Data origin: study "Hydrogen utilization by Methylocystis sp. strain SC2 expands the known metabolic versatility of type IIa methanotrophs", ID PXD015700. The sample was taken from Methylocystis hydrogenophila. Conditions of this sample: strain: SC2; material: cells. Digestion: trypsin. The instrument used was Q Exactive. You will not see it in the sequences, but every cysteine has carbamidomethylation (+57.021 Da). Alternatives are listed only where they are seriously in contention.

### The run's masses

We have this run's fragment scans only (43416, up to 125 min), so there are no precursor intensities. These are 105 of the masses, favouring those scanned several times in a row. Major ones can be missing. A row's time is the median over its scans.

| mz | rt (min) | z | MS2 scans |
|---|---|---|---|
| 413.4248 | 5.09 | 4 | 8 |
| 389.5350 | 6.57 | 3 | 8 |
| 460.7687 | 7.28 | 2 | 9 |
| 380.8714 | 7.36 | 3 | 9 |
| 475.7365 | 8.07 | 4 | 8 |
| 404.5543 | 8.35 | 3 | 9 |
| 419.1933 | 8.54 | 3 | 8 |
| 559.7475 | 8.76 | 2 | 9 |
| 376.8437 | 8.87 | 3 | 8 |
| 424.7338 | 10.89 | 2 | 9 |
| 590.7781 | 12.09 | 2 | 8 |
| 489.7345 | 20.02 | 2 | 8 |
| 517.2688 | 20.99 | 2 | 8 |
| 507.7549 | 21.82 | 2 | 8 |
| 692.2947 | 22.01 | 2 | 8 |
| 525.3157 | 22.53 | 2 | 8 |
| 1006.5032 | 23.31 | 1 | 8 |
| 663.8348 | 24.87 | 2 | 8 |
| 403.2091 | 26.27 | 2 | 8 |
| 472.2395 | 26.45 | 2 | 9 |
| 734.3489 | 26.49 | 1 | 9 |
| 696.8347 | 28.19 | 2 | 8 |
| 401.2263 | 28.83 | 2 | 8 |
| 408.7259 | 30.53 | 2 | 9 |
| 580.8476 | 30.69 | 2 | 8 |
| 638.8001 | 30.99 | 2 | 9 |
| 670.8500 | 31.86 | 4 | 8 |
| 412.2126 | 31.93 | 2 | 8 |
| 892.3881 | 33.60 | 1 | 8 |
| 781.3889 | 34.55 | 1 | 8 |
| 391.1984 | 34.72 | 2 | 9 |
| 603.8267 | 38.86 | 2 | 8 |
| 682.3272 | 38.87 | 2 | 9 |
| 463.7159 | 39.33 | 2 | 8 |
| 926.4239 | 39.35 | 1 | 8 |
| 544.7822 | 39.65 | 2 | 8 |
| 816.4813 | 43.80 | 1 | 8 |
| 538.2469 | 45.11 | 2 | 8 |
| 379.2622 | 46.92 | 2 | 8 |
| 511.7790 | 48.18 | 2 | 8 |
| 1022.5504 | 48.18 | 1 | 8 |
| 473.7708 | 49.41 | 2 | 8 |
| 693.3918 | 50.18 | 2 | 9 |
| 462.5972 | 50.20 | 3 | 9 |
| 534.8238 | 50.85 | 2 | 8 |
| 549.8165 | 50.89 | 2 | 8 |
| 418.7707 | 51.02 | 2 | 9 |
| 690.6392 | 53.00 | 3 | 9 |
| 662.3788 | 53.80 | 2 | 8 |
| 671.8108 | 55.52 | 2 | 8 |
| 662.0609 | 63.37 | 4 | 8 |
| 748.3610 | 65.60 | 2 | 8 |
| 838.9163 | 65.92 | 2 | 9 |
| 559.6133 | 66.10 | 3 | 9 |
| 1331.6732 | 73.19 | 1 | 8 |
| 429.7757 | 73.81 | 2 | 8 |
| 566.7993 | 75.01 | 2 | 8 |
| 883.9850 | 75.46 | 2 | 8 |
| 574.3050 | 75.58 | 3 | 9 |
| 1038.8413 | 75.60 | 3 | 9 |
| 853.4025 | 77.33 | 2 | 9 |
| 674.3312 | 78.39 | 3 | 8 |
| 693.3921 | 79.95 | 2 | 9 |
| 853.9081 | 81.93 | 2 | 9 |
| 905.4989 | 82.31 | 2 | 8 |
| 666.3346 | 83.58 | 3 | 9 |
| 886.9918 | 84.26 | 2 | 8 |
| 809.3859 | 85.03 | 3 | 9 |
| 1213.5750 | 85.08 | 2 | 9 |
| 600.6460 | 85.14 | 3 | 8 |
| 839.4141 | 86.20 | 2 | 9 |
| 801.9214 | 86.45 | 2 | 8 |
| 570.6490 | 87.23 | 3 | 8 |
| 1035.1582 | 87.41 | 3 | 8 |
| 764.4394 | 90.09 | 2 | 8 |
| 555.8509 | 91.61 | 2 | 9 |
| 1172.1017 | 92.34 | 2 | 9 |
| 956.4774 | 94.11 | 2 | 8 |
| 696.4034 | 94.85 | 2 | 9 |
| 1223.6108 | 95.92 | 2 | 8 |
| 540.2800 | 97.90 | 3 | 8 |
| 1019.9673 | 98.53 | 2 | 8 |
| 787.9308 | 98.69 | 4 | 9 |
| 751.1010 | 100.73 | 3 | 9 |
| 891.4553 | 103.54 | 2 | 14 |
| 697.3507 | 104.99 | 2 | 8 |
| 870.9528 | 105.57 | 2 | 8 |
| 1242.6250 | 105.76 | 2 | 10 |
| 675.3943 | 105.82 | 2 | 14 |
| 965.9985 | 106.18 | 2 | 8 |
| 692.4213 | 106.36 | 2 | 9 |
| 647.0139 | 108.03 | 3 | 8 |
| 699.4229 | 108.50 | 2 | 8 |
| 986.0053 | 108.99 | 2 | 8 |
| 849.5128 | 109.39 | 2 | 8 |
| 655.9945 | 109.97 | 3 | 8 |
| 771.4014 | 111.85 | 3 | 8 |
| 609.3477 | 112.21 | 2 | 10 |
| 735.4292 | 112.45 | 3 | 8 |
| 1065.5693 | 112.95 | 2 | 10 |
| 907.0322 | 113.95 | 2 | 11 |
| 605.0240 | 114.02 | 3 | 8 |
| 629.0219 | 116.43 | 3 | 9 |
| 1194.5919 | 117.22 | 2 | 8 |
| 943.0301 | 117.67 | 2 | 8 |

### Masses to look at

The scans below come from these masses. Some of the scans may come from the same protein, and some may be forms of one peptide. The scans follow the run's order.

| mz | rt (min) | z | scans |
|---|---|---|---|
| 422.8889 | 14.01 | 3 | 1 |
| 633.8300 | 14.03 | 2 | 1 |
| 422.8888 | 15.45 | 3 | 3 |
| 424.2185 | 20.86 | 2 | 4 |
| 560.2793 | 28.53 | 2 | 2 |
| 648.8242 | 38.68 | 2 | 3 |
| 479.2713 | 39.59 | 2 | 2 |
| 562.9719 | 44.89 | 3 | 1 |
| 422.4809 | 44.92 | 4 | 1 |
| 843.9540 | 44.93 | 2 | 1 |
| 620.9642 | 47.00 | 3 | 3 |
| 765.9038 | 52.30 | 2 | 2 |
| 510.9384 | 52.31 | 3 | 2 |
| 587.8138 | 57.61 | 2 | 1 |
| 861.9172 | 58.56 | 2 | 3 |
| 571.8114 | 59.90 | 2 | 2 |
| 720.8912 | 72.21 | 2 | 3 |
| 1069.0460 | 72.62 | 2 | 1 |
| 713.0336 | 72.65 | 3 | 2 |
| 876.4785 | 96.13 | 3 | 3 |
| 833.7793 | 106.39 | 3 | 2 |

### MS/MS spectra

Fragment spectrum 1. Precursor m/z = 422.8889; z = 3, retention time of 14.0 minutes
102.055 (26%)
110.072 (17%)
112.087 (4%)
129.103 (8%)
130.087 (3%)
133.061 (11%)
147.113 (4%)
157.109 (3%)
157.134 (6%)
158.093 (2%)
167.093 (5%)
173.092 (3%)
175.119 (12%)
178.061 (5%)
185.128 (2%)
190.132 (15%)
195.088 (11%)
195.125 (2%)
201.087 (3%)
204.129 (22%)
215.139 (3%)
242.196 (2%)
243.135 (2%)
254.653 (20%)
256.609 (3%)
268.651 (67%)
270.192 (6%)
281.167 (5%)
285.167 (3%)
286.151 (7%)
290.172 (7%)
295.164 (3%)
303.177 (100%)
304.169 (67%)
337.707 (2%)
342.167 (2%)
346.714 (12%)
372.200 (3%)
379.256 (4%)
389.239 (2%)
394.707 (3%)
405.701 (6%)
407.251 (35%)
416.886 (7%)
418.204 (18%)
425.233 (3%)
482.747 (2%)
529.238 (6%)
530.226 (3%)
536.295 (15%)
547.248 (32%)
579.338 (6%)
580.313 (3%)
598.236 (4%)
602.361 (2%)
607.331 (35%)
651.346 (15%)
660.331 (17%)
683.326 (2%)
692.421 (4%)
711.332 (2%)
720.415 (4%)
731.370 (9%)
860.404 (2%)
Possible sequences:
1. RLHEAIEDQR	0.99
From: Parvulin-like PPIase (F7D13_15210, A0ABX6EKK5, Methylocystis rosea)
Fragment matches: 102.055 -> imm(E), 110.072 -> imm(H), 112.087 -> imm(R-NH3), 157.109 -> y(1)-H2O, 157.134 -> internal AI-CO, 158.093 -> y(1)-NH3, 173.092 -> internal EA-CO, 175.119 -> y(1), 185.128 -> internal AI, 195.125 -> b(3)-H2O++, 201.087 -> internal EA, 204.129 -> b(3)++, 215.139 -> internal IE-CO, 242.196 -> a(2), 243.135 -> internal IE, 268.651 -> b(4)++, 270.192 -> b(2), 285.167 -> y(2)-H2O, 286.151 -> y(2)-NH3, 295.164 -> b(5)-H2O++, 303.177 -> y(2), 304.169 -> b(5)++, 379.256 -> a(3), 389.239 -> b(3)-H2O, 407.251 -> b(3), 416.886 -> p-H2O+++, 418.204 -> y(3), 425.233 -> b(7)++, 482.747 -> b(8)++, 529.238 -> y(4)-H2O, 530.226 -> y(4)-NH3, 536.295 -> b(4), 547.248 -> y(4), 579.338 -> a(5), 607.331 -> b(5), 660.331 -> y(5), 692.421 -> a(6), 720.415 -> b(6), 731.370 -> y(6), 860.404 -> y(7)

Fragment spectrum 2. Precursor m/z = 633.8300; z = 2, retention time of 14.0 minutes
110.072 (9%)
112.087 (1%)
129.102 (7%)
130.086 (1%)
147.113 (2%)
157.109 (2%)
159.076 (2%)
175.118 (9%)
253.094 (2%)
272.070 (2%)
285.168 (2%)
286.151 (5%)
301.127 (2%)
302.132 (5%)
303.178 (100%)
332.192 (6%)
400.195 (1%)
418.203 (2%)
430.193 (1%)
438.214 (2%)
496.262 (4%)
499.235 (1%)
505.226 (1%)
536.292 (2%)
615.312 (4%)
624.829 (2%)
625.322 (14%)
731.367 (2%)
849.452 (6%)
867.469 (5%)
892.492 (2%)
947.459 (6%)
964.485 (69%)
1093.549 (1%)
The same neutral mass as scan 1, at another charge and at about the same time. Recurring here: that scan's b(4), y(1), y(2), y(3) and y(6).
Possible sequences:
1. RLHEAIEDQR	0.99
From: Parvulin-like PPIase (F7D13_15210, A0ABX6EKK5, Methylocystis rosea)
Fragment matches: 110.072 -> imm(H), 112.087 -> imm(R-NH3), 157.109 -> y(1)-H2O, 175.118 -> y(1), 285.168 -> y(2)-H2O, 286.151 -> y(2)-NH3, 303.178 -> y(2), 400.195 -> y(3)-H2O, 418.203 -> y(3), 499.235 -> y(8)++, 536.292 -> b(4), 624.829 -> p-H2O++, 625.322 -> p-NH3++, 731.367 -> y(6), 849.452 -> b(7), 947.459 -> b(8)-NH3, 964.485 -> b(8)

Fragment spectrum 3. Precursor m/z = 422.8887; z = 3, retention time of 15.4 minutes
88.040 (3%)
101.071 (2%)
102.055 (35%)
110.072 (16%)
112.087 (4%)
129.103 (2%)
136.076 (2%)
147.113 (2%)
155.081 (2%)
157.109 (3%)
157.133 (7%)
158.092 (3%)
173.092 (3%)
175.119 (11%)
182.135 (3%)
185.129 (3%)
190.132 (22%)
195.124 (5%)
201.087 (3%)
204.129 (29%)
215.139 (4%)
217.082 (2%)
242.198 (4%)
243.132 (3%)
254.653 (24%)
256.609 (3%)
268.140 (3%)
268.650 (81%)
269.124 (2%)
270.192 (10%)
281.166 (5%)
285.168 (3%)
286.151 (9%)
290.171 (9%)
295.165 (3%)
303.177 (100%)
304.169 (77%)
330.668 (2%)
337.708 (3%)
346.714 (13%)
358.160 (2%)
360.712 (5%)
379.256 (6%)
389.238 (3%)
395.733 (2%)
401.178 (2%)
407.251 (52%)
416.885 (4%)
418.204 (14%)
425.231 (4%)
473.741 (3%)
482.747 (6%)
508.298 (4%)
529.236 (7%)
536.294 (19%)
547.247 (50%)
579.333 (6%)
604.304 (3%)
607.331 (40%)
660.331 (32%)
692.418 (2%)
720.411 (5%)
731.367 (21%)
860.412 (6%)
The same precursor as scan 1. Shared peaks include scan 1's b(8)++, y(1), y(2), y(3), y(4), y(5), y(6) and y(7).
Possible sequences:
1. RLHEAIEDQR	0.99
From: Parvulin-like PPIase (F7D13_15210, A0ABX6EKK5, Methylocystis rosea)
Fragment matches: 88.040 -> imm(D), 101.071 -> imm(Q), 102.055 -> imm(E), 110.072 -> imm(H), 112.087 -> imm(R-NH3), 157.109 -> y(1)-H2O, 157.133 -> internal AI-CO, 158.092 -> y(1)-NH3, 173.092 -> internal EA-CO, 175.119 -> y(1), 185.129 -> internal AI, 195.124 -> b(3)-H2O++, 201.087 -> internal EA, 204.129 -> b(3)++, 215.139 -> internal IE-CO, 242.198 -> a(2), 243.132 -> internal IE, 268.650 -> b(4)++, 270.192 -> b(2), 285.168 -> y(2)-H2O, 286.151 -> y(2)-NH3, 295.165 -> b(5)-H2O++, 303.177 -> y(2), 304.169 -> b(5)++, 330.668 -> y(5)++, 358.160 -> internal IED, 360.712 -> b(6)++, 379.256 -> a(3), 389.238 -> b(3)-H2O, 401.178 -> y(3)-NH3, 407.251 -> b(3), 416.885 -> p-H2O+++, 418.204 -> y(3), 425.231 -> b(7)++, 473.741 -> b(8)-H2O++, 482.747 -> b(8)++, 508.298 -> a(4), 529.236 -> y(4)-H2O, 536.294 -> b(4), 547.247 -> y(4), 579.333 -> a(5), 607.331 -> b(5), 660.331 -> y(5), 692.418 -> a(6), 720.411 -> b(6), 731.367 -> y(6), 860.412 -> y(7)

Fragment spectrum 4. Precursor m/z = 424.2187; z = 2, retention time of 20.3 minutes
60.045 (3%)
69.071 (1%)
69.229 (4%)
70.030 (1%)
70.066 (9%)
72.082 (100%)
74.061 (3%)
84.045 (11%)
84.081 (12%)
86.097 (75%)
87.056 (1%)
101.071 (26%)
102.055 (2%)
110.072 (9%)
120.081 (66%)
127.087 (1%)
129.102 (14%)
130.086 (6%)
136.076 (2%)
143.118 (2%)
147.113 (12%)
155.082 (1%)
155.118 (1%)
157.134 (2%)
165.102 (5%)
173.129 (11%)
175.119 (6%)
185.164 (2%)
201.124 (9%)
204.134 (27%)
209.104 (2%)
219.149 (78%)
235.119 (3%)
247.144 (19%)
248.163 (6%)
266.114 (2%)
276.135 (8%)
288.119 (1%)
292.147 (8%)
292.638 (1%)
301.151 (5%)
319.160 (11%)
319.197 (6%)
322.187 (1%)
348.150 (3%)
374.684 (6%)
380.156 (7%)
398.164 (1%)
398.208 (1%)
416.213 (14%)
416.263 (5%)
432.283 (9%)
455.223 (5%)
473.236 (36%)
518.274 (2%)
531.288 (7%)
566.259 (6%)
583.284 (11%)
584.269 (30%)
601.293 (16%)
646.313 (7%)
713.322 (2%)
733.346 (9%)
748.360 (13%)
Possible sequences:
1. VFQGPDGK	0.99
From: Parvulin-like PPIase (F7D13_15210, A0ABX6EKK5, Methylocystis rosea)
Fragment matches: 70.066 -> imm(P), 72.082 -> imm(V), 84.045 -> imm(Q-NH3), 84.081 -> imm(K-NH3), 101.071 -> imm(Q), 120.081 -> imm(F), 127.087 -> internal GP-CO, 129.102 -> y(1)-H2O, 130.086 -> y(1)-NH3, 147.113 -> y(1), 155.082 -> internal GP, 204.134 -> y(2), 219.149 -> a(2), 247.144 -> b(2), 276.135 -> internal FQ, 292.147 -> y(6)-H2O++, 292.638 -> y(6)-NH3++, 301.151 -> y(6)++, 319.160 -> y(3), 374.684 -> y(7)++, 398.164 -> internal QGPD, 398.208 -> y(4)-H2O, 416.213 -> y(4), 455.223 -> y(5)-H2O, 473.236 -> y(5), 583.284 -> y(6)-H2O, 584.269 -> y(6)-NH3, 601.293 -> y(6), 748.360 -> y(7)

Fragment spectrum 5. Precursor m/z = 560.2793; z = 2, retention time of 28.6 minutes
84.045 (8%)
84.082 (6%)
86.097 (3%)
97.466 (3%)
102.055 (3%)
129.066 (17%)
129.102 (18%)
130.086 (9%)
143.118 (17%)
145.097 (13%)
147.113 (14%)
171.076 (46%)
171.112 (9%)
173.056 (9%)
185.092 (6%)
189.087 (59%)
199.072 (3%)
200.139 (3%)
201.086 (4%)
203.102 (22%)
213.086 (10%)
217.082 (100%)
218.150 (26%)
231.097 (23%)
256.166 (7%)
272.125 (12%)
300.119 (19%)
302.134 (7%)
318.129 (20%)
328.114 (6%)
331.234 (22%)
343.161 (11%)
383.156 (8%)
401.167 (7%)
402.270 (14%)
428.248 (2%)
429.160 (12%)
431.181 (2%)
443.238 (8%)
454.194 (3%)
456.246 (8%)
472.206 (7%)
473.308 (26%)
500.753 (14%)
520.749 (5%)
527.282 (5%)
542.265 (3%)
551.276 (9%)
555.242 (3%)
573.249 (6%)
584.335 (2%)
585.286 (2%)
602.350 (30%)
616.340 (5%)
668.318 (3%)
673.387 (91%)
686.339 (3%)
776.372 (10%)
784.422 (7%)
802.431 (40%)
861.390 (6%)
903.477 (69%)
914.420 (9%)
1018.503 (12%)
Possible sequences:
1. TDTEAEAALAK	0.99
From: Parvulin-like PPIase (F7D13_15210, A0ABX6EKK5, Methylocystis rosea)
Fragment matches: 84.045 -> imm(E-H2O), 84.082 -> imm(K-NH3), 86.097 -> imm(L/I), 102.055 -> imm(E), 129.102 -> y(1)-H2O, 130.086 -> y(1)-NH3, 147.113 -> y(1), 189.087 -> a(2), 199.072 -> b(2)-H2O, 200.139 -> y(2)-H2O, 201.086 -> internal EA, 203.102 -> internal TE-CO, 213.086 -> internal TE-H2O, 217.082 -> b(2), 218.150 -> y(2), 231.097 -> internal TE, 256.166 -> internal AAL, 272.125 -> internal AEA, 300.119 -> b(3)-H2O, 302.134 -> internal TEA, 318.129 -> b(3), 331.234 -> y(3), 343.161 -> internal AEAA, 401.167 -> internal EAEA, 402.270 -> y(4), 429.160 -> b(4)-H2O, 443.238 -> y(9)-H2O++, 473.308 -> y(5), 500.753 -> y(10)-H2O++, 551.276 -> p-H2O++, 584.335 -> y(6)-H2O, 602.350 -> y(6), 673.387 -> y(7), 784.422 -> y(8)-H2O, 802.431 -> y(8), 903.477 -> y(9), 1018.503 -> y(10)

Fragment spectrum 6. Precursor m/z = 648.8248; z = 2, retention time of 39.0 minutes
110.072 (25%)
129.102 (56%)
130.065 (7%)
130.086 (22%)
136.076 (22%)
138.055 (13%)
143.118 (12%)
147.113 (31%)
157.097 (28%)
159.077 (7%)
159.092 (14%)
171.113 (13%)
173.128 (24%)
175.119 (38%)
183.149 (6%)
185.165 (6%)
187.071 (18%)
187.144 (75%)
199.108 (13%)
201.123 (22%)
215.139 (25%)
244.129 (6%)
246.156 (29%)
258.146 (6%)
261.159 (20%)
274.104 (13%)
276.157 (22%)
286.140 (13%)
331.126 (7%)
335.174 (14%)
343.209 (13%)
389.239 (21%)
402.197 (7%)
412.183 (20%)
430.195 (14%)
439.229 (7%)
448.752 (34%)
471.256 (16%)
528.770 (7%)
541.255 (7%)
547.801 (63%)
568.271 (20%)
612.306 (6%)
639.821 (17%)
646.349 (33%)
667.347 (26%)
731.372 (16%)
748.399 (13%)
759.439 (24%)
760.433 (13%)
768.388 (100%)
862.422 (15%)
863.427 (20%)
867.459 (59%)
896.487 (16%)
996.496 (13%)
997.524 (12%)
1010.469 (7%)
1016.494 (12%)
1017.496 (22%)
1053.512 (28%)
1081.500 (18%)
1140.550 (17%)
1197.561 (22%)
Possible sequences:
1. VGSGEVTVETYR	0.99
From: Parvulin-like PPIase (F7D13_15210, A0ABX6EKK5, Methylocystis rosea)
Fragment matches: 129.102 -> a(2), 136.076 -> imm(Y), 157.097 -> b(2), 175.119 -> y(1), 244.129 -> b(3), 274.104 -> internal SGE, 286.140 -> internal GEV, 331.126 -> internal GSGE, 402.197 -> a(5), 412.183 -> b(5)-H2O, 430.195 -> b(5), 439.229 -> y(3), 568.271 -> y(4), 612.306 -> b(7)-H2O, 639.821 -> p-H2O++, 667.347 -> y(5), 768.388 -> y(6), 867.459 -> y(7), 996.496 -> y(8), 1053.512 -> y(9), 1140.550 -> y(10), 1197.561 -> y(11)

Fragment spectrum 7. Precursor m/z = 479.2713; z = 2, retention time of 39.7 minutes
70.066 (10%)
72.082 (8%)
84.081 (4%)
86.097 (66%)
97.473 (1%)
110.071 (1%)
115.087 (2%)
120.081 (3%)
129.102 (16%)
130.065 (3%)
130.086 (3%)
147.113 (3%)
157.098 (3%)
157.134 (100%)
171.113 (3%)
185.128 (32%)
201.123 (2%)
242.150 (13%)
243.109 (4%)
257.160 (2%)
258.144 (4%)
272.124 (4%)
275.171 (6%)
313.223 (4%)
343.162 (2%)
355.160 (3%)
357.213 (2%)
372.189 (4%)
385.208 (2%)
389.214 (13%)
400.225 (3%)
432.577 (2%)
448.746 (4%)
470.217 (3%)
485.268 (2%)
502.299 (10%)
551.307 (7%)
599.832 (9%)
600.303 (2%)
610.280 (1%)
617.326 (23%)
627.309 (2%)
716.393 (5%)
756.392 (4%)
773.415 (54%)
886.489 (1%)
Possible sequences:
1. ALGVDINQK	0.99
From: Parvulin-like PPIase (F7D13_15210, A0ABX6EKK5, Methylocystis rosea)
Fragment matches: 72.082 -> imm(V), 84.081 -> imm(K-NH3), 86.097 -> imm(L/I), 129.102 -> y(1)-H2O, 130.086 -> y(1)-NH3, 147.113 -> y(1), 157.098 -> internal GV, 157.134 -> a(2), 171.113 -> internal LG, 185.128 -> b(2), 242.150 -> b(3), 243.109 -> internal NQ, 257.160 -> y(2)-H2O, 258.144 -> y(2)-NH3, 272.124 -> internal GVD, 275.171 -> y(2), 343.162 -> internal DIN, 372.189 -> y(3)-NH3, 385.208 -> internal LGVD, 389.214 -> y(3), 485.268 -> y(4)-NH3, 502.299 -> y(4), 600.303 -> y(5)-NH3, 617.326 -> y(5), 716.393 -> y(6), 756.392 -> y(7)-NH3, 773.415 -> y(7)

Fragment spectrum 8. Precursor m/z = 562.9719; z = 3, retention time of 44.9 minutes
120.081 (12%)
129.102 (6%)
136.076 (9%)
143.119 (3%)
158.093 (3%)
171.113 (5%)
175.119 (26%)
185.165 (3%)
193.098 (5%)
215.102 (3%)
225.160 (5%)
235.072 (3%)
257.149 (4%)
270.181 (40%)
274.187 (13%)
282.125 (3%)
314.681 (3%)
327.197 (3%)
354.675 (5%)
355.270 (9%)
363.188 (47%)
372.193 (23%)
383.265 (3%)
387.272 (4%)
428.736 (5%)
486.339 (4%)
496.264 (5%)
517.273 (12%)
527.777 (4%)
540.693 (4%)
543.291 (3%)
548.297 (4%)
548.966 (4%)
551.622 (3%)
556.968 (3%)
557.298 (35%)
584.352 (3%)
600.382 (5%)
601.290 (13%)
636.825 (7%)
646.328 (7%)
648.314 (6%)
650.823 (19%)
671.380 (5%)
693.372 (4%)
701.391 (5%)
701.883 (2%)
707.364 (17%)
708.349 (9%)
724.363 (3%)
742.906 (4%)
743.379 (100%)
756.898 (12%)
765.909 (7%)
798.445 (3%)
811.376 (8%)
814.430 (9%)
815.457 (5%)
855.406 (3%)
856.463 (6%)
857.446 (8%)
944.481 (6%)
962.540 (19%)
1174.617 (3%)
Possible sequences:
1. REARPDFNTNVIVR	0.99
From: Parvulin-like PPIase (F7D13_15210, A0ABX6EKK5, Methylocystis rosea)
Fragment matches: 120.081 -> imm(F), 158.093 -> y(1)-NH3, 175.119 -> y(1), 257.149 -> b(4)++, 274.187 -> y(2), 354.675 -> b(6)-NH3++, 363.188 -> b(6)++, 387.272 -> y(3), 486.339 -> y(4), 496.264 -> b(4)-NH3, 556.968 -> p-H2O+++, 557.298 -> p-NH3+++, 600.382 -> y(5), 601.290 -> b(10)++, 650.823 -> b(11)++, 707.364 -> b(12)++, 708.349 -> b(6)-NH3, 756.898 -> b(13)++, 765.909 -> y(13)++, 798.445 -> y(7)-NH3, 855.406 -> b(7)-NH3, 962.540 -> y(8), 1174.617 -> y(10)
Likely co-fragmented peptide: LGVGESGPALAR (2+), giving 171.113 -> b(2), 270.181 -> b(3), 584.352 -> y(6), 671.380 -> y(7), 857.446 -> y(9)

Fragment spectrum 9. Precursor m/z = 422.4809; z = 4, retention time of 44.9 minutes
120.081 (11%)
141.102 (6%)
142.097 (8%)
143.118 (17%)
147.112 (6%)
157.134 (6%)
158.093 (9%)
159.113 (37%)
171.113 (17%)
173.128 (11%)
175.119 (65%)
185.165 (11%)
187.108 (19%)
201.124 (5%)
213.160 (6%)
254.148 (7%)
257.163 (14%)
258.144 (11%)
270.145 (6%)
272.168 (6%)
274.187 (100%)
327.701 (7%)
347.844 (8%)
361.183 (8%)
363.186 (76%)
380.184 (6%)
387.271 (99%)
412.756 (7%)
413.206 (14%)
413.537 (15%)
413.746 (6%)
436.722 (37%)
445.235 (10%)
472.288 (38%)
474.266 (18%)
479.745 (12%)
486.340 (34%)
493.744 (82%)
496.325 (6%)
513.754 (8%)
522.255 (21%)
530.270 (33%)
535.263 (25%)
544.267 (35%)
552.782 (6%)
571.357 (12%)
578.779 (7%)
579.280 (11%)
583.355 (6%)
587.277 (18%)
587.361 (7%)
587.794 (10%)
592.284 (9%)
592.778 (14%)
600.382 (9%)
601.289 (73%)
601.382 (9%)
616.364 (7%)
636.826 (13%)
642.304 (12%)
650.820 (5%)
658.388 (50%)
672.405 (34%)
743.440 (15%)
The same neutral mass as scan 8, at another charge and at about the same time. The peaks in common include that scan's b(6)++, b(10)++, b(11)++, y(1), y(2), y(3), y(4) and y(5).
Possible sequences:
1. REARPDFNTNVIVR	0.99
From: Parvulin-like PPIase (F7D13_15210, A0ABX6EKK5, Methylocystis rosea)
Fragment matches: 120.081 -> imm(F), 158.093 -> y(1)-NH3, 175.119 -> y(1), 185.165 -> internal VI-CO, 213.160 -> internal VI, 257.163 -> y(2)-NH3, 274.187 -> y(2), 363.186 -> b(6)++, 387.271 -> y(3), 436.722 -> b(7)++, 486.340 -> y(4), 493.744 -> b(8)++, 535.263 -> b(9)-H2O++, 544.267 -> b(9)++, 583.355 -> y(5)-NH3, 592.284 -> b(10)-H2O++, 592.778 -> b(10)-NH3++, 600.382 -> y(5), 601.289 -> b(10)++, 642.304 -> b(11)-NH3++, 650.820 -> b(11)++

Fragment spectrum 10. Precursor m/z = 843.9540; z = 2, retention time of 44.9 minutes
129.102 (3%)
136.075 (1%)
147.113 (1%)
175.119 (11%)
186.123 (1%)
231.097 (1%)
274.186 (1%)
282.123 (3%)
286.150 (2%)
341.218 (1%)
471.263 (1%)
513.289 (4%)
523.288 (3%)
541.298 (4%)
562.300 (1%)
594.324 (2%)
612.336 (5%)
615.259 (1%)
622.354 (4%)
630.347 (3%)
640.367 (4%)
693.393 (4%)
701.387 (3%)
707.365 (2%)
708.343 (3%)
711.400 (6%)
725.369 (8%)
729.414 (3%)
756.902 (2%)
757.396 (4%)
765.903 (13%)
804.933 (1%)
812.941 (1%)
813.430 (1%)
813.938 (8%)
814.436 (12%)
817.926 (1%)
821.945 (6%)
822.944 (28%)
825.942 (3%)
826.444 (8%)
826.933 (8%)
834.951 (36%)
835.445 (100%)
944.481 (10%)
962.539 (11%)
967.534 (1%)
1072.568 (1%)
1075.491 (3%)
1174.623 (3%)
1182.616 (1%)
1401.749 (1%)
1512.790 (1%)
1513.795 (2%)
Same neutral mass as scan 8, in a different charge state and at about the same time. Shared peaks include scan 8's b(12)++, b(13)++, y(1), y(2), y(8), y(10) and y(13)++.
Possible sequences:
1. REARPDFNTNVIVR	0.90
From: Parvulin-like PPIase (F7D13_15210, A0ABX6EKK5, Methylocystis rosea)
Fragment matches: 175.119 -> y(1), 274.186 -> y(2), 286.150 -> b(2), 513.289 -> b(4), 701.387 -> y(12)++, 707.365 -> b(12)++, 708.343 -> b(6)-NH3, 725.369 -> b(6), 756.902 -> b(13)++, 757.396 -> y(13)-NH3++, 765.903 -> y(13)++, 834.951 -> p-H2O++, 835.445 -> p-NH3++, 962.539 -> y(8), 1174.623 -> y(10), 1401.749 -> y(12), 1512.790 -> b(13)

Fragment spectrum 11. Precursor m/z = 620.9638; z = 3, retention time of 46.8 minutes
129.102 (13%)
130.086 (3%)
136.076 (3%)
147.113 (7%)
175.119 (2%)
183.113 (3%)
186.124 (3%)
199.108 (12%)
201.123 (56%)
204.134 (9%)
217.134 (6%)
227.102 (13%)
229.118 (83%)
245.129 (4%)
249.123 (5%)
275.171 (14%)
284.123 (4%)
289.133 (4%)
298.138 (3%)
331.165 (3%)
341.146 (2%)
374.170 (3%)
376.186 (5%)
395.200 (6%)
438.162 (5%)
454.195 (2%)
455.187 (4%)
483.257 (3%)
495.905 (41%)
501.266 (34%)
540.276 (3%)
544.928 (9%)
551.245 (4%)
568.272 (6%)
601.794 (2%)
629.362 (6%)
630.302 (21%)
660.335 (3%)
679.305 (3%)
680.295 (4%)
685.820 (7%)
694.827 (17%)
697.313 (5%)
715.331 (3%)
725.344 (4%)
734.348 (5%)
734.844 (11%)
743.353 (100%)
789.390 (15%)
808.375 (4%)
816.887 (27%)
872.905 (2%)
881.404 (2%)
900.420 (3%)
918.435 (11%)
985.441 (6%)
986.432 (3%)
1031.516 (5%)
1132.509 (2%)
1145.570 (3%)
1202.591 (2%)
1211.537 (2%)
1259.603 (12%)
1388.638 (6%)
Possible sequences: no reliable match

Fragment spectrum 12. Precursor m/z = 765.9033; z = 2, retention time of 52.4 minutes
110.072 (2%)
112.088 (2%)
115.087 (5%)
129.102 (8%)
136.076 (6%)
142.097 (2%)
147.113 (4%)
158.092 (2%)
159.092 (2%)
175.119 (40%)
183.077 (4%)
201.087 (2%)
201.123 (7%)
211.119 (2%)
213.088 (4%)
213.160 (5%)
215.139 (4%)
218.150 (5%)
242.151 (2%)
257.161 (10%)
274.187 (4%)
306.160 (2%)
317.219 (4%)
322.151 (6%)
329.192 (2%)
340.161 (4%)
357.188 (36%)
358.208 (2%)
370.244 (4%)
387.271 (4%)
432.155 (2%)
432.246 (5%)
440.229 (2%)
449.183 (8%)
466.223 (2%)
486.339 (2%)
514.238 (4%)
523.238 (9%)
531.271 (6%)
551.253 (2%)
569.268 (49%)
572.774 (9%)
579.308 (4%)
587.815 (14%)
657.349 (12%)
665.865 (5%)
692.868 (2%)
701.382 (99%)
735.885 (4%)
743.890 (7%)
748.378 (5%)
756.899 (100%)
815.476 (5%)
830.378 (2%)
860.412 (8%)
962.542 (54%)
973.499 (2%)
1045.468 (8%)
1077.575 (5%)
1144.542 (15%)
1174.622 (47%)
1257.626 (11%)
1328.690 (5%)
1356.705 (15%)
Relative to scan 10, the neutral mass is about 156.10 Da lighter. The peaks in common include scan 10's y(1), y(2), y(8), y(10) and y(12)++. Shifted by that mass: scan 10's b(4) to 357.188 (b(3) here), b(6) to 569.268 (b(5) here), b(13) to 1356.705 (b(12) here).
Possible sequences:
1. EARPDFNTNVIVR	0.99
From: Parvulin-like PPIase (F7D13_15210, A0ABX6EKK5, Methylocystis rosea)
Fragment matches: 112.088 -> imm(R-NH3), 158.092 -> y(1)-NH3, 175.119 -> y(1), 183.077 -> b(2)-H2O, 201.087 -> b(2), 213.088 -> internal PD, 213.160 -> internal VI, 257.161 -> y(2)-NH3, 274.187 -> y(2), 329.192 -> a(3), 340.161 -> b(3)-NH3, 357.188 -> b(3), 370.244 -> y(3)-NH3, 387.271 -> y(3), 440.229 -> internal ARPD, 466.223 -> b(8)++, 486.339 -> y(4), 514.238 -> b(9)-H2O++, 523.238 -> b(9)++, 551.253 -> b(5)-H2O, 569.268 -> b(5), 572.774 -> b(10)++, 579.308 -> y(10)-NH3++, 587.815 -> y(10)++, 657.349 -> y(11)-NH3++, 665.865 -> y(11)++, 692.868 -> y(12)-NH3++, 701.382 -> y(12)++, 756.899 -> p-H2O++, 815.476 -> y(7), 830.378 -> b(7), 962.542 -> y(8), 1045.468 -> b(9), 1077.575 -> y(9), 1144.542 -> b(10), 1174.622 -> y(10), 1257.626 -> b(11), 1328.690 -> a(12), 1356.705 -> b(12)

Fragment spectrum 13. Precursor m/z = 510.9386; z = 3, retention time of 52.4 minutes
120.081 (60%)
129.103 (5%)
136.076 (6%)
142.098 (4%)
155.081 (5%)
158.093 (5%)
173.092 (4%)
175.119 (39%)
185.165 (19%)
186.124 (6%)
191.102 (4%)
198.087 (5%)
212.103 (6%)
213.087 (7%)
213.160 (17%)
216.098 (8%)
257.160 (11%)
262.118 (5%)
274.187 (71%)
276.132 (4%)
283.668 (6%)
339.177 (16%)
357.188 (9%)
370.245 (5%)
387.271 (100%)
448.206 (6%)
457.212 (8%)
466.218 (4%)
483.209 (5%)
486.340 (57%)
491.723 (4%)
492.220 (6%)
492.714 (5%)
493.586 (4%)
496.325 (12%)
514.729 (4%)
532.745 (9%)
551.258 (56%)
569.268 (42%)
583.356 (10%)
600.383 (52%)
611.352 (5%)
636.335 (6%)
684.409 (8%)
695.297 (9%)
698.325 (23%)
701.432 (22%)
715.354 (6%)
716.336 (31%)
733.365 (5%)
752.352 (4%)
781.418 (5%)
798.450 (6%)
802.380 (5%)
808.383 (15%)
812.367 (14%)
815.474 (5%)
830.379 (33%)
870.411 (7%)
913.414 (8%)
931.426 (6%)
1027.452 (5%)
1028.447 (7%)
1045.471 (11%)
The same neutral mass as scan 12, in a different charge state and at about the same time. Recurring here: scan 12's b(7), b(8)++, b(9), y(1), y(2), y(3), y(4) and y(7).
Possible sequences:
1. EARPDFNTNVIVR	0.99
From: Parvulin-like PPIase (F7D13_15210, A0ABX6EKK5, Methylocystis rosea)
Fragment matches: 120.081 -> imm(F), 158.093 -> y(1)-NH3, 173.092 -> a(2), 175.119 -> y(1), 185.165 -> internal VI-CO, 198.087 -> internal NT-H2O, 213.087 -> internal PD, 213.160 -> internal VI, 216.098 -> internal NT, 257.160 -> y(2)-NH3, 262.118 -> internal FN, 274.187 -> y(2), 276.132 -> b(5)-H2O++, 339.177 -> b(3)-H2O, 357.188 -> b(3), 370.245 -> y(3)-NH3, 387.271 -> y(3), 457.212 -> b(8)-H2O++, 466.218 -> b(8)++, 486.340 -> y(4), 514.729 -> b(9)-NH3++, 551.258 -> b(5)-H2O, 569.268 -> b(5), 583.356 -> y(5)-NH3, 600.383 -> y(5), 684.409 -> y(6)-NH3, 698.325 -> b(6)-H2O, 701.432 -> y(6), 716.336 -> b(6), 798.450 -> y(7)-NH3, 802.380 -> a(7), 812.367 -> b(7)-H2O, 815.474 -> y(7), 830.379 -> b(7), 913.414 -> b(8)-H2O, 931.426 -> b(8), 1027.452 -> b(9)-H2O, 1028.447 -> b(9)-NH3, 1045.471 -> b(9)

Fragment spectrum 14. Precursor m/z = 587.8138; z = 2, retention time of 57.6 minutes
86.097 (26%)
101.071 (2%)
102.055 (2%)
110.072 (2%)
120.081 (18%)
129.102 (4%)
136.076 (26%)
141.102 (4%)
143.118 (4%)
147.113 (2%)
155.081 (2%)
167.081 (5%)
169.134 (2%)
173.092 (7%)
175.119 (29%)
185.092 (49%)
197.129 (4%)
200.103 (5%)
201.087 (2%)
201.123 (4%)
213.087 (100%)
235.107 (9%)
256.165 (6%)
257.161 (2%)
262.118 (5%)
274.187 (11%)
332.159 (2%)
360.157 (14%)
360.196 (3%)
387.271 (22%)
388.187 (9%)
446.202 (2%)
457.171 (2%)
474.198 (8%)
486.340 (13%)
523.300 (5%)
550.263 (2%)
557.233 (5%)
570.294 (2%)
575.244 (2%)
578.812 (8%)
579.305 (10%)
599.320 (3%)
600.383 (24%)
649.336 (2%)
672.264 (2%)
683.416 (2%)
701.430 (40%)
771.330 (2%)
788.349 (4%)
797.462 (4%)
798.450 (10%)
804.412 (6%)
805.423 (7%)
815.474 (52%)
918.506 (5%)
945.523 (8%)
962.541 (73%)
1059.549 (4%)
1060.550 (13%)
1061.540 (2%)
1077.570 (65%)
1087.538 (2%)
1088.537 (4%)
Compared with scan 12, the neutral mass is about 356.18 Da lighter. Recurring here: that scan's y(1), y(2), y(3), y(4), y(7), y(8) and y(9). Moved by the same mass: that scan's b(5) to 213.087 (b(2) here), b(7) to 474.198 (b(4) here).
Possible sequences:
1. PDFNTNVIVR	0.99
From: Parvulin-like PPIase (F7D13_15210, A0ABX6EKK5, Methylocystis rosea)
Fragment matches: 86.097 -> imm(L/I), 120.081 -> imm(F), 175.119 -> y(1), 185.092 -> a(2), 213.087 -> b(2), 257.161 -> y(2)-NH3, 262.118 -> internal FN, 274.187 -> y(2), 332.159 -> a(3), 360.157 -> b(3), 387.271 -> y(3), 446.202 -> a(4), 457.171 -> b(4)-NH3, 474.198 -> b(4), 486.340 -> y(4), 557.233 -> b(5)-H2O, 575.244 -> b(5), 578.812 -> p-H2O++, 579.305 -> p-NH3++, 600.383 -> y(5), 672.264 -> b(6)-NH3, 683.416 -> y(6)-H2O, 701.430 -> y(6), 771.330 -> b(7)-NH3, 797.462 -> y(7)-H2O, 798.450 -> y(7)-NH3, 815.474 -> y(7), 945.523 -> y(8)-NH3, 962.541 -> y(8), 1059.549 -> y(9)-H2O, 1060.550 -> y(9)-NH3, 1077.570 -> y(9)

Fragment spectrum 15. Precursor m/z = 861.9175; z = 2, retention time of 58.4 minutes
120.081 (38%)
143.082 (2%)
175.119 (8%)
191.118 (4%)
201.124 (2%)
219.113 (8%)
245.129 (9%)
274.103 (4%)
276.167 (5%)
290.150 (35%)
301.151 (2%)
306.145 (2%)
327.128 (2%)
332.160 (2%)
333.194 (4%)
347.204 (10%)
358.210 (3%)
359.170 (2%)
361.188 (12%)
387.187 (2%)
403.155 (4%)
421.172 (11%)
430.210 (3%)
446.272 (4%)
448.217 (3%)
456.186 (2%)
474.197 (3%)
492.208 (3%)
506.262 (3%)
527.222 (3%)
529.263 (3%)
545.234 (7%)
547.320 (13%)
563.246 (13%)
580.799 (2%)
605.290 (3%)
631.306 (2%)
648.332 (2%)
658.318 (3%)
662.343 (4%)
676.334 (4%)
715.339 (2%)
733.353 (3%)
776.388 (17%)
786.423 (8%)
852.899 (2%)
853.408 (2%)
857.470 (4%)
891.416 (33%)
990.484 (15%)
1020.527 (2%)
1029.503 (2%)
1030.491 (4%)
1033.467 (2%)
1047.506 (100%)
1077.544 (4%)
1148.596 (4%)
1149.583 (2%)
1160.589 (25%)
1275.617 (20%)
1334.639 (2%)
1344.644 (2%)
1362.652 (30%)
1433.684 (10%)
Possible sequences:
1. AAFASDIGVDNDTVATR	0.99
From: Parvulin-like PPIase (F7D13_15210, A0ABX6EKK5, Methylocystis rosea)
Fragment matches: 120.081 -> imm(F), 143.082 -> b(2), 175.119 -> y(1), 191.118 -> internal AF-CO, 201.124 -> internal TV, 219.113 -> internal AF, 274.103 -> internal ASD, 276.167 -> y(2), 290.150 -> b(3), 306.145 -> internal FAS, 333.194 -> a(4), 347.204 -> y(3), 361.188 -> b(4), 387.187 -> internal ASDI, 421.172 -> internal FASD, 430.210 -> b(5)-H2O, 446.272 -> y(4), 448.217 -> b(5), 545.234 -> b(6)-H2O, 547.320 -> y(5), 563.246 -> b(6), 580.799 -> y(11)++, 648.332 -> a(7), 658.318 -> b(7)-H2O, 662.343 -> y(6), 676.334 -> b(7), 715.339 -> b(8)-H2O, 733.353 -> b(8), 776.388 -> y(7), 853.408 -> p-NH3++, 891.416 -> y(8), 990.484 -> y(9), 1029.503 -> y(10)-H2O, 1047.506 -> y(10), 1160.589 -> y(11), 1275.617 -> y(12), 1344.644 -> y(13)-H2O, 1362.652 -> y(13), 1433.684 -> y(14)

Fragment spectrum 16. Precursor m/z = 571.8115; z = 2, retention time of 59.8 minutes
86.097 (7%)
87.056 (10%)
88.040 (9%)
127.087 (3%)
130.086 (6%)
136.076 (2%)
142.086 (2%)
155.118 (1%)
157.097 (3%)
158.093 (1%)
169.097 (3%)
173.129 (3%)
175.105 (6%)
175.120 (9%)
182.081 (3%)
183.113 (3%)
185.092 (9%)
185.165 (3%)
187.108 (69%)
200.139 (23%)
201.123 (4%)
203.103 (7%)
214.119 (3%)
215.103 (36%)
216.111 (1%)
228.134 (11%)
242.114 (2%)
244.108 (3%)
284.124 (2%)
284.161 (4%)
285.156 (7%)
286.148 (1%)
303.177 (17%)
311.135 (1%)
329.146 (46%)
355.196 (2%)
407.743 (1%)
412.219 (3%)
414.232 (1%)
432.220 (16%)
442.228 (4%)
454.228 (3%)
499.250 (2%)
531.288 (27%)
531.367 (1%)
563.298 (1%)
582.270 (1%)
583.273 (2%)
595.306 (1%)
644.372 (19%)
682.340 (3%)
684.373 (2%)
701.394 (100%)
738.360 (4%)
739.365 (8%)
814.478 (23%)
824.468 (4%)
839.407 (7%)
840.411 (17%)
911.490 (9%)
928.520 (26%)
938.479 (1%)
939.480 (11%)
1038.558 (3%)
Possible sequences:
1. DVNLGLVEQR	0.99
From: Parvulin-like PPIase (F7D13_15210, A0ABX6EKK5, Methylocystis rosea)
Fragment matches: 86.097 -> imm(L/I), 87.056 -> imm(N), 88.040 -> a(1), 158.093 -> y(1)-NH3, 175.120 -> y(1), 187.108 -> a(2), 200.139 -> internal NL-CO, 214.119 -> internal VN, 215.103 -> b(2), 228.134 -> internal NL, 285.156 -> internal NLG, 286.148 -> y(2)-NH3, 303.177 -> y(2), 311.135 -> b(3)-H2O, 329.146 -> b(3), 407.743 -> y(7)++, 414.232 -> a(4), 432.220 -> y(3), 442.228 -> b(4), 499.250 -> b(5), 531.288 -> y(4), 563.298 -> p-NH3++, 595.306 -> b(6)-NH3, 644.372 -> y(5), 684.373 -> y(6)-NH3, 701.394 -> y(6), 814.478 -> y(7), 911.490 -> y(8)-NH3, 928.520 -> y(8)

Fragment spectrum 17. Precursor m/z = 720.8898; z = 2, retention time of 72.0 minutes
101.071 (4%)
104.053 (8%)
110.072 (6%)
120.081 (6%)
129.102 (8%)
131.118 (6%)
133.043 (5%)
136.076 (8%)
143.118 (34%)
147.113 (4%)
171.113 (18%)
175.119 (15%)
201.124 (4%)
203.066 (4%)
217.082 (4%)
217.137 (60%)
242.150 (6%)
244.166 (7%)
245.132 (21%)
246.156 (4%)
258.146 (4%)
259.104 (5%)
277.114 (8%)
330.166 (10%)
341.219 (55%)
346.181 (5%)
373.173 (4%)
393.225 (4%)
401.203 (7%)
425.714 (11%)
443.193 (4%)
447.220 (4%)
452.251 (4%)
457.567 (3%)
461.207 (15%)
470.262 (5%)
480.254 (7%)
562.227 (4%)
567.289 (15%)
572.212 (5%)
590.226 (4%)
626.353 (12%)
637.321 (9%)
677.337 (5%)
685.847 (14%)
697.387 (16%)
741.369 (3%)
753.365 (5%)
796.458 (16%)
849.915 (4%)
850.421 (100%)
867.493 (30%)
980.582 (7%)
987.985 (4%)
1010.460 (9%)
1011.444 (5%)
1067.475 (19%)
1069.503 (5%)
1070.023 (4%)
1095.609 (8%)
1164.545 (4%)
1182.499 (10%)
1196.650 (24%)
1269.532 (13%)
Possible sequences:
1. MITDIAVAGVEPPK	0.99
From: Parvulin-like PPIase (F7D13_15210, A0ABX6EKK5, Methylocystis rosea)
Fragment matches: 104.053 -> imm(M), 129.102 -> y(1)-H2O, 143.118 -> internal AV-CO, 147.113 -> y(1), 171.113 -> internal AV, 217.082 -> internal TD, 217.137 -> a(2), 242.150 -> internal AVA, 244.166 -> y(2), 245.132 -> b(2), 330.166 -> internal ITD, 341.219 -> y(3), 346.181 -> b(3), 401.203 -> internal TDIA, 443.193 -> b(4)-H2O, 452.251 -> y(4)-H2O, 461.207 -> b(4), 470.262 -> y(4), 626.353 -> y(6), 697.387 -> y(7), 796.458 -> y(8), 867.493 -> y(9), 980.582 -> y(10), 1095.609 -> y(11), 1196.650 -> y(12)

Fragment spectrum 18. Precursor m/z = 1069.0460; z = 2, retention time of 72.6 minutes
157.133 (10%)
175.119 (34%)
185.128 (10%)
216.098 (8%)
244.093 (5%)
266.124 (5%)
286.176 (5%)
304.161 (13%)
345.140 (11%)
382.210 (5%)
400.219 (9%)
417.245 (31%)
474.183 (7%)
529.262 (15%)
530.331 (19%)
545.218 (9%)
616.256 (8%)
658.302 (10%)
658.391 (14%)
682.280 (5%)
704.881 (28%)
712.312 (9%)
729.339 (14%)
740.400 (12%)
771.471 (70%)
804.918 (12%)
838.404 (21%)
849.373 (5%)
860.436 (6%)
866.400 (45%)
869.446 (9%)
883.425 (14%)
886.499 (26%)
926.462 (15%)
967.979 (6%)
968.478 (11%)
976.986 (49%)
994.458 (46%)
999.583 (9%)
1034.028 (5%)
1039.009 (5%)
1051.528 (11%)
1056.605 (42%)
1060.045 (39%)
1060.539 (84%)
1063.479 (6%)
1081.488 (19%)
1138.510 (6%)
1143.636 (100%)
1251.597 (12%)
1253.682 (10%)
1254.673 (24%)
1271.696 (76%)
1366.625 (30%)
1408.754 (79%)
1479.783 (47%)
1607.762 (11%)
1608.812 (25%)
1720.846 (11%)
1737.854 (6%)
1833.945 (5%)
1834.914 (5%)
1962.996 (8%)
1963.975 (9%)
Possible sequences: not identified

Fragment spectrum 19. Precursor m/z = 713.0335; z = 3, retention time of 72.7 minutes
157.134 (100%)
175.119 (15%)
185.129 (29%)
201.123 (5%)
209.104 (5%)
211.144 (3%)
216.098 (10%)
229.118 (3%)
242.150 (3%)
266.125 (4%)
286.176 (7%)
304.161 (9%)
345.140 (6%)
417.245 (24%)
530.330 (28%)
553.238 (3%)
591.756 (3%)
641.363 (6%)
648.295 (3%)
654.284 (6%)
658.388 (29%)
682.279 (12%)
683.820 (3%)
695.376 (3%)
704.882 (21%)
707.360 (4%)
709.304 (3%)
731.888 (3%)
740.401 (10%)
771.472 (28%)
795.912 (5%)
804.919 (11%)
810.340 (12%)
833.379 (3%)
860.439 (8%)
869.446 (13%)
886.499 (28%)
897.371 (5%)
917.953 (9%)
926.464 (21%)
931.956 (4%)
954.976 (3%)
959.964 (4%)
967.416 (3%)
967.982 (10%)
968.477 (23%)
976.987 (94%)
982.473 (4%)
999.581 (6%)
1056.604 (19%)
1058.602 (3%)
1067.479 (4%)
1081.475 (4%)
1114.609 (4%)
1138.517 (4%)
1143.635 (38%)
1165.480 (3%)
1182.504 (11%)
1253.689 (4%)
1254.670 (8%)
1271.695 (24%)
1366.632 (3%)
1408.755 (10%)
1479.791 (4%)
Possible sequences: not identified

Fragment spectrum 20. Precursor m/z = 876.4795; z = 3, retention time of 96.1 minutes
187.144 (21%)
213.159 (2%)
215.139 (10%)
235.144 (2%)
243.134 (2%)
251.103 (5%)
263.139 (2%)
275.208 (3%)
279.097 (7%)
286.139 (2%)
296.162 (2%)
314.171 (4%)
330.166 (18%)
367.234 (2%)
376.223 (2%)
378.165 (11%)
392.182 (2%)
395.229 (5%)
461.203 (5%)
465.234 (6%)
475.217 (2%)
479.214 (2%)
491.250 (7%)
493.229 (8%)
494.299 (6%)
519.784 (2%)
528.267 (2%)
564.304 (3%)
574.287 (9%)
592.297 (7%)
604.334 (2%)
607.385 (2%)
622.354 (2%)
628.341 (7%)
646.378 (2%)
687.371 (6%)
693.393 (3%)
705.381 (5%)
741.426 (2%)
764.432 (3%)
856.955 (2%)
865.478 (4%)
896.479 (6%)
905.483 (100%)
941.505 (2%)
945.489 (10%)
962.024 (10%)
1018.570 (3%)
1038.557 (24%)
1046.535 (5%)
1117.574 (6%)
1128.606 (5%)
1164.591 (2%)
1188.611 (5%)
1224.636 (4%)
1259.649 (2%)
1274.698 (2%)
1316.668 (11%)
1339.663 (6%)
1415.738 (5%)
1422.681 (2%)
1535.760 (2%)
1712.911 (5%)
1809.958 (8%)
Possible sequences:
1. TIDYVILPPSLVGAAATPSDEELKK	0.99
From: Parvulin-like PPIase (F7D13_15210, A0ABX6EKK5, Methylocystis rosea)
Fragment matches: 187.144 -> a(2), 213.159 -> internal VI, 215.139 -> b(2), 235.144 -> internal YV-CO, 243.134 -> internal EL, 251.103 -> internal DY-CO, 263.139 -> internal YV, 275.208 -> y(2), 279.097 -> internal DY, 286.139 -> internal TPS, 330.166 -> b(3), 376.223 -> internal YVI, 378.165 -> internal DYV, 392.182 -> internal IDY, 395.229 -> internal LPPS, 465.234 -> a(4), 475.217 -> b(4)-H2O, 491.250 -> internal IDYV, 493.229 -> b(4), 494.299 -> internal PPSLV, 564.304 -> a(5), 574.287 -> b(5)-H2O, 592.297 -> b(5), 646.378 -> y(5), 687.371 -> b(6)-H2O, 705.381 -> b(6), 856.955 -> y(17)++, 896.479 -> y(18)-H2O++, 905.483 -> y(18)++, 945.489 -> y(8), 962.024 -> y(19)++, 1018.570 -> y(20)++, 1046.535 -> y(9), 1117.574 -> y(10), 1188.611 -> y(11), 1259.649 -> y(12), 1316.668 -> y(13), 1415.738 -> y(14), 1712.911 -> y(17), 1809.958 -> y(18)

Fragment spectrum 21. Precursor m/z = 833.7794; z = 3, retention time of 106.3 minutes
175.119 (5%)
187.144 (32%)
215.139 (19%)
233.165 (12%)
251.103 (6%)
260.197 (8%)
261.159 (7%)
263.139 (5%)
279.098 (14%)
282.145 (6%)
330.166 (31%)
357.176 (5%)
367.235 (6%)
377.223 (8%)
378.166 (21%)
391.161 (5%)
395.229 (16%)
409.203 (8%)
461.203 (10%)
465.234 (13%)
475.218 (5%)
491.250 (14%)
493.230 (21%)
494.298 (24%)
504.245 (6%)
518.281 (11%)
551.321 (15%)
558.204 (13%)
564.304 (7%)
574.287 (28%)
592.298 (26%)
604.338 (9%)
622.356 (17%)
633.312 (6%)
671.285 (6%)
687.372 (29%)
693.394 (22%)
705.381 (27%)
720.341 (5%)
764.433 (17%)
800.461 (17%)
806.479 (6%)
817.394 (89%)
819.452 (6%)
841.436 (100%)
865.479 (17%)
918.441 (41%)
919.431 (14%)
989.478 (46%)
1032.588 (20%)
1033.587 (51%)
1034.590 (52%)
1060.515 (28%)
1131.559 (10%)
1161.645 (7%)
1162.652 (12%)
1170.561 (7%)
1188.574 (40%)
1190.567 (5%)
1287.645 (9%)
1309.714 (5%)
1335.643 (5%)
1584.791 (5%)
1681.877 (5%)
Compared with scan 20, the neutral mass is about 128.10 Da lighter. The peaks in common include that scan's b(2), b(3), b(4), b(5) and b(6). Shifted by that mass: scan 20's y(5) to 518.281 (y(4) here), y(8) to 817.394 (y(7) here), y(9) to 918.441 (y(8) here), y(10) to 989.478 (y(9) here), y(11) to 1060.515 (y(10) here).
Possible sequences:
1. TIDYVILPPSLVGAAATPSDEELK	0.99
From: Parvulin-like PPIase (F7D13_15210, A0ABX6EKK5, Methylocystis rosea)
Fragment matches: 187.144 -> a(2), 215.139 -> b(2), 251.103 -> internal DY-CO, 260.197 -> y(2), 263.139 -> internal YV, 279.098 -> internal DY, 282.145 -> internal PPS, 330.166 -> b(3), 357.176 -> internal ATPS, 378.166 -> internal DYV, 395.229 -> internal LPPS, 409.203 -> y(7)++, 465.234 -> a(4), 475.218 -> b(4)-H2O, 491.250 -> internal IDYV, 493.230 -> b(4), 494.298 -> internal PPSLV, 518.281 -> y(4), 551.321 -> internal PPSLVG, 558.204 -> internal PSDEE, 564.304 -> a(5), 574.287 -> b(5)-H2O, 592.298 -> b(5), 633.312 -> y(5), 671.285 -> internal PSDEEL, 687.372 -> b(6)-H2O, 705.381 -> b(6), 720.341 -> y(6), 800.461 -> b(7)-H2O, 817.394 -> y(7), 841.436 -> y(17)++, 918.441 -> y(8), 989.478 -> y(9), 1060.515 -> y(10), 1131.559 -> y(11), 1170.561 -> y(12)-H2O, 1188.574 -> y(12), 1287.645 -> y(13), 1681.877 -> y(17)

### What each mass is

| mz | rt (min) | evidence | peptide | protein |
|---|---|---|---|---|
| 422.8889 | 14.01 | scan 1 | RLHEAIEDQR | Parvulin-like PPIase (A0ABX6EKK5) |
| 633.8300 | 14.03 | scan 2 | RLHEAIEDQR | Parvulin-like PPIase (A0ABX6EKK5) |
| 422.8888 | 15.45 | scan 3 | RLHEAIEDQR | Parvulin-like PPIase (A0ABX6EKK5) |
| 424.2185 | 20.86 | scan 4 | VFQGPDGK | Parvulin-like PPIase (A0ABX6EKK5) |
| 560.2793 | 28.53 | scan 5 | TDTEAEAALAK | Parvulin-like PPIase (A0ABX6EKK5) |
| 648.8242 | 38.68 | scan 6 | VGSGEVTVETYR | Parvulin-like PPIase (A0ABX6EKK5) |
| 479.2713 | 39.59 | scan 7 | ALGVDINQK | Parvulin-like PPIase (A0ABX6EKK5) |
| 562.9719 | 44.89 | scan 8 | REARPDFNTNVIVR | Parvulin-like PPIase (A0ABX6EKK5) |
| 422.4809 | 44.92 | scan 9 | REARPDFNTNVIVR | Parvulin-like PPIase (A0ABX6EKK5) |
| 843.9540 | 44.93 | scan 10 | REARPDFNTNVIVR | Parvulin-like PPIase (A0ABX6EKK5) |
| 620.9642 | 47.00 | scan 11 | unlabelled | - |
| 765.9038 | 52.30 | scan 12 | EARPDFNTNVIVR | Parvulin-like PPIase (A0ABX6EKK5) |
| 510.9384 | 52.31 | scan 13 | EARPDFNTNVIVR | Parvulin-like PPIase (A0ABX6EKK5) |
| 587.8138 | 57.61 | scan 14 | PDFNTNVIVR | Parvulin-like PPIase (A0ABX6EKK5) |
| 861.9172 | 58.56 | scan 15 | AAFASDIGVDNDTVATR | Parvulin-like PPIase (A0ABX6EKK5) |
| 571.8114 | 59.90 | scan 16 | DVNLGLVEQR | Parvulin-like PPIase (A0ABX6EKK5) |
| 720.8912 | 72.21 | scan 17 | MITDIAVAGVEPPK | Parvulin-like PPIase (A0ABX6EKK5) |
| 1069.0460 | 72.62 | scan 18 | unlabelled | - |
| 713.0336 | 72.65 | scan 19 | unlabelled | - |
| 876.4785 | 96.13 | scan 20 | TIDYVILPPSLVGAAATPSDEELKK | Parvulin-like PPIase (A0ABX6EKK5) |
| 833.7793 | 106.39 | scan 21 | TIDYVILPPSLVGAAATPSDEELK | Parvulin-like PPIase (A0ABX6EKK5) |

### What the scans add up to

- Scans 1, 2, 3, 4, 5, 6, 7, 8, 9, 10, 12, 13, 14, 15, 16, 17, 20 and 21: 13 peptides of Parvulin-like PPIase (F7D13_15210, A0ABX6EKK5, Methylocystis rosea). These scans cover residues 49-60, 127-134, 166-179, 194-218, 283-293, 313-322, 390-399, 446-462, 538-551 and 615-623 of its 635 residues.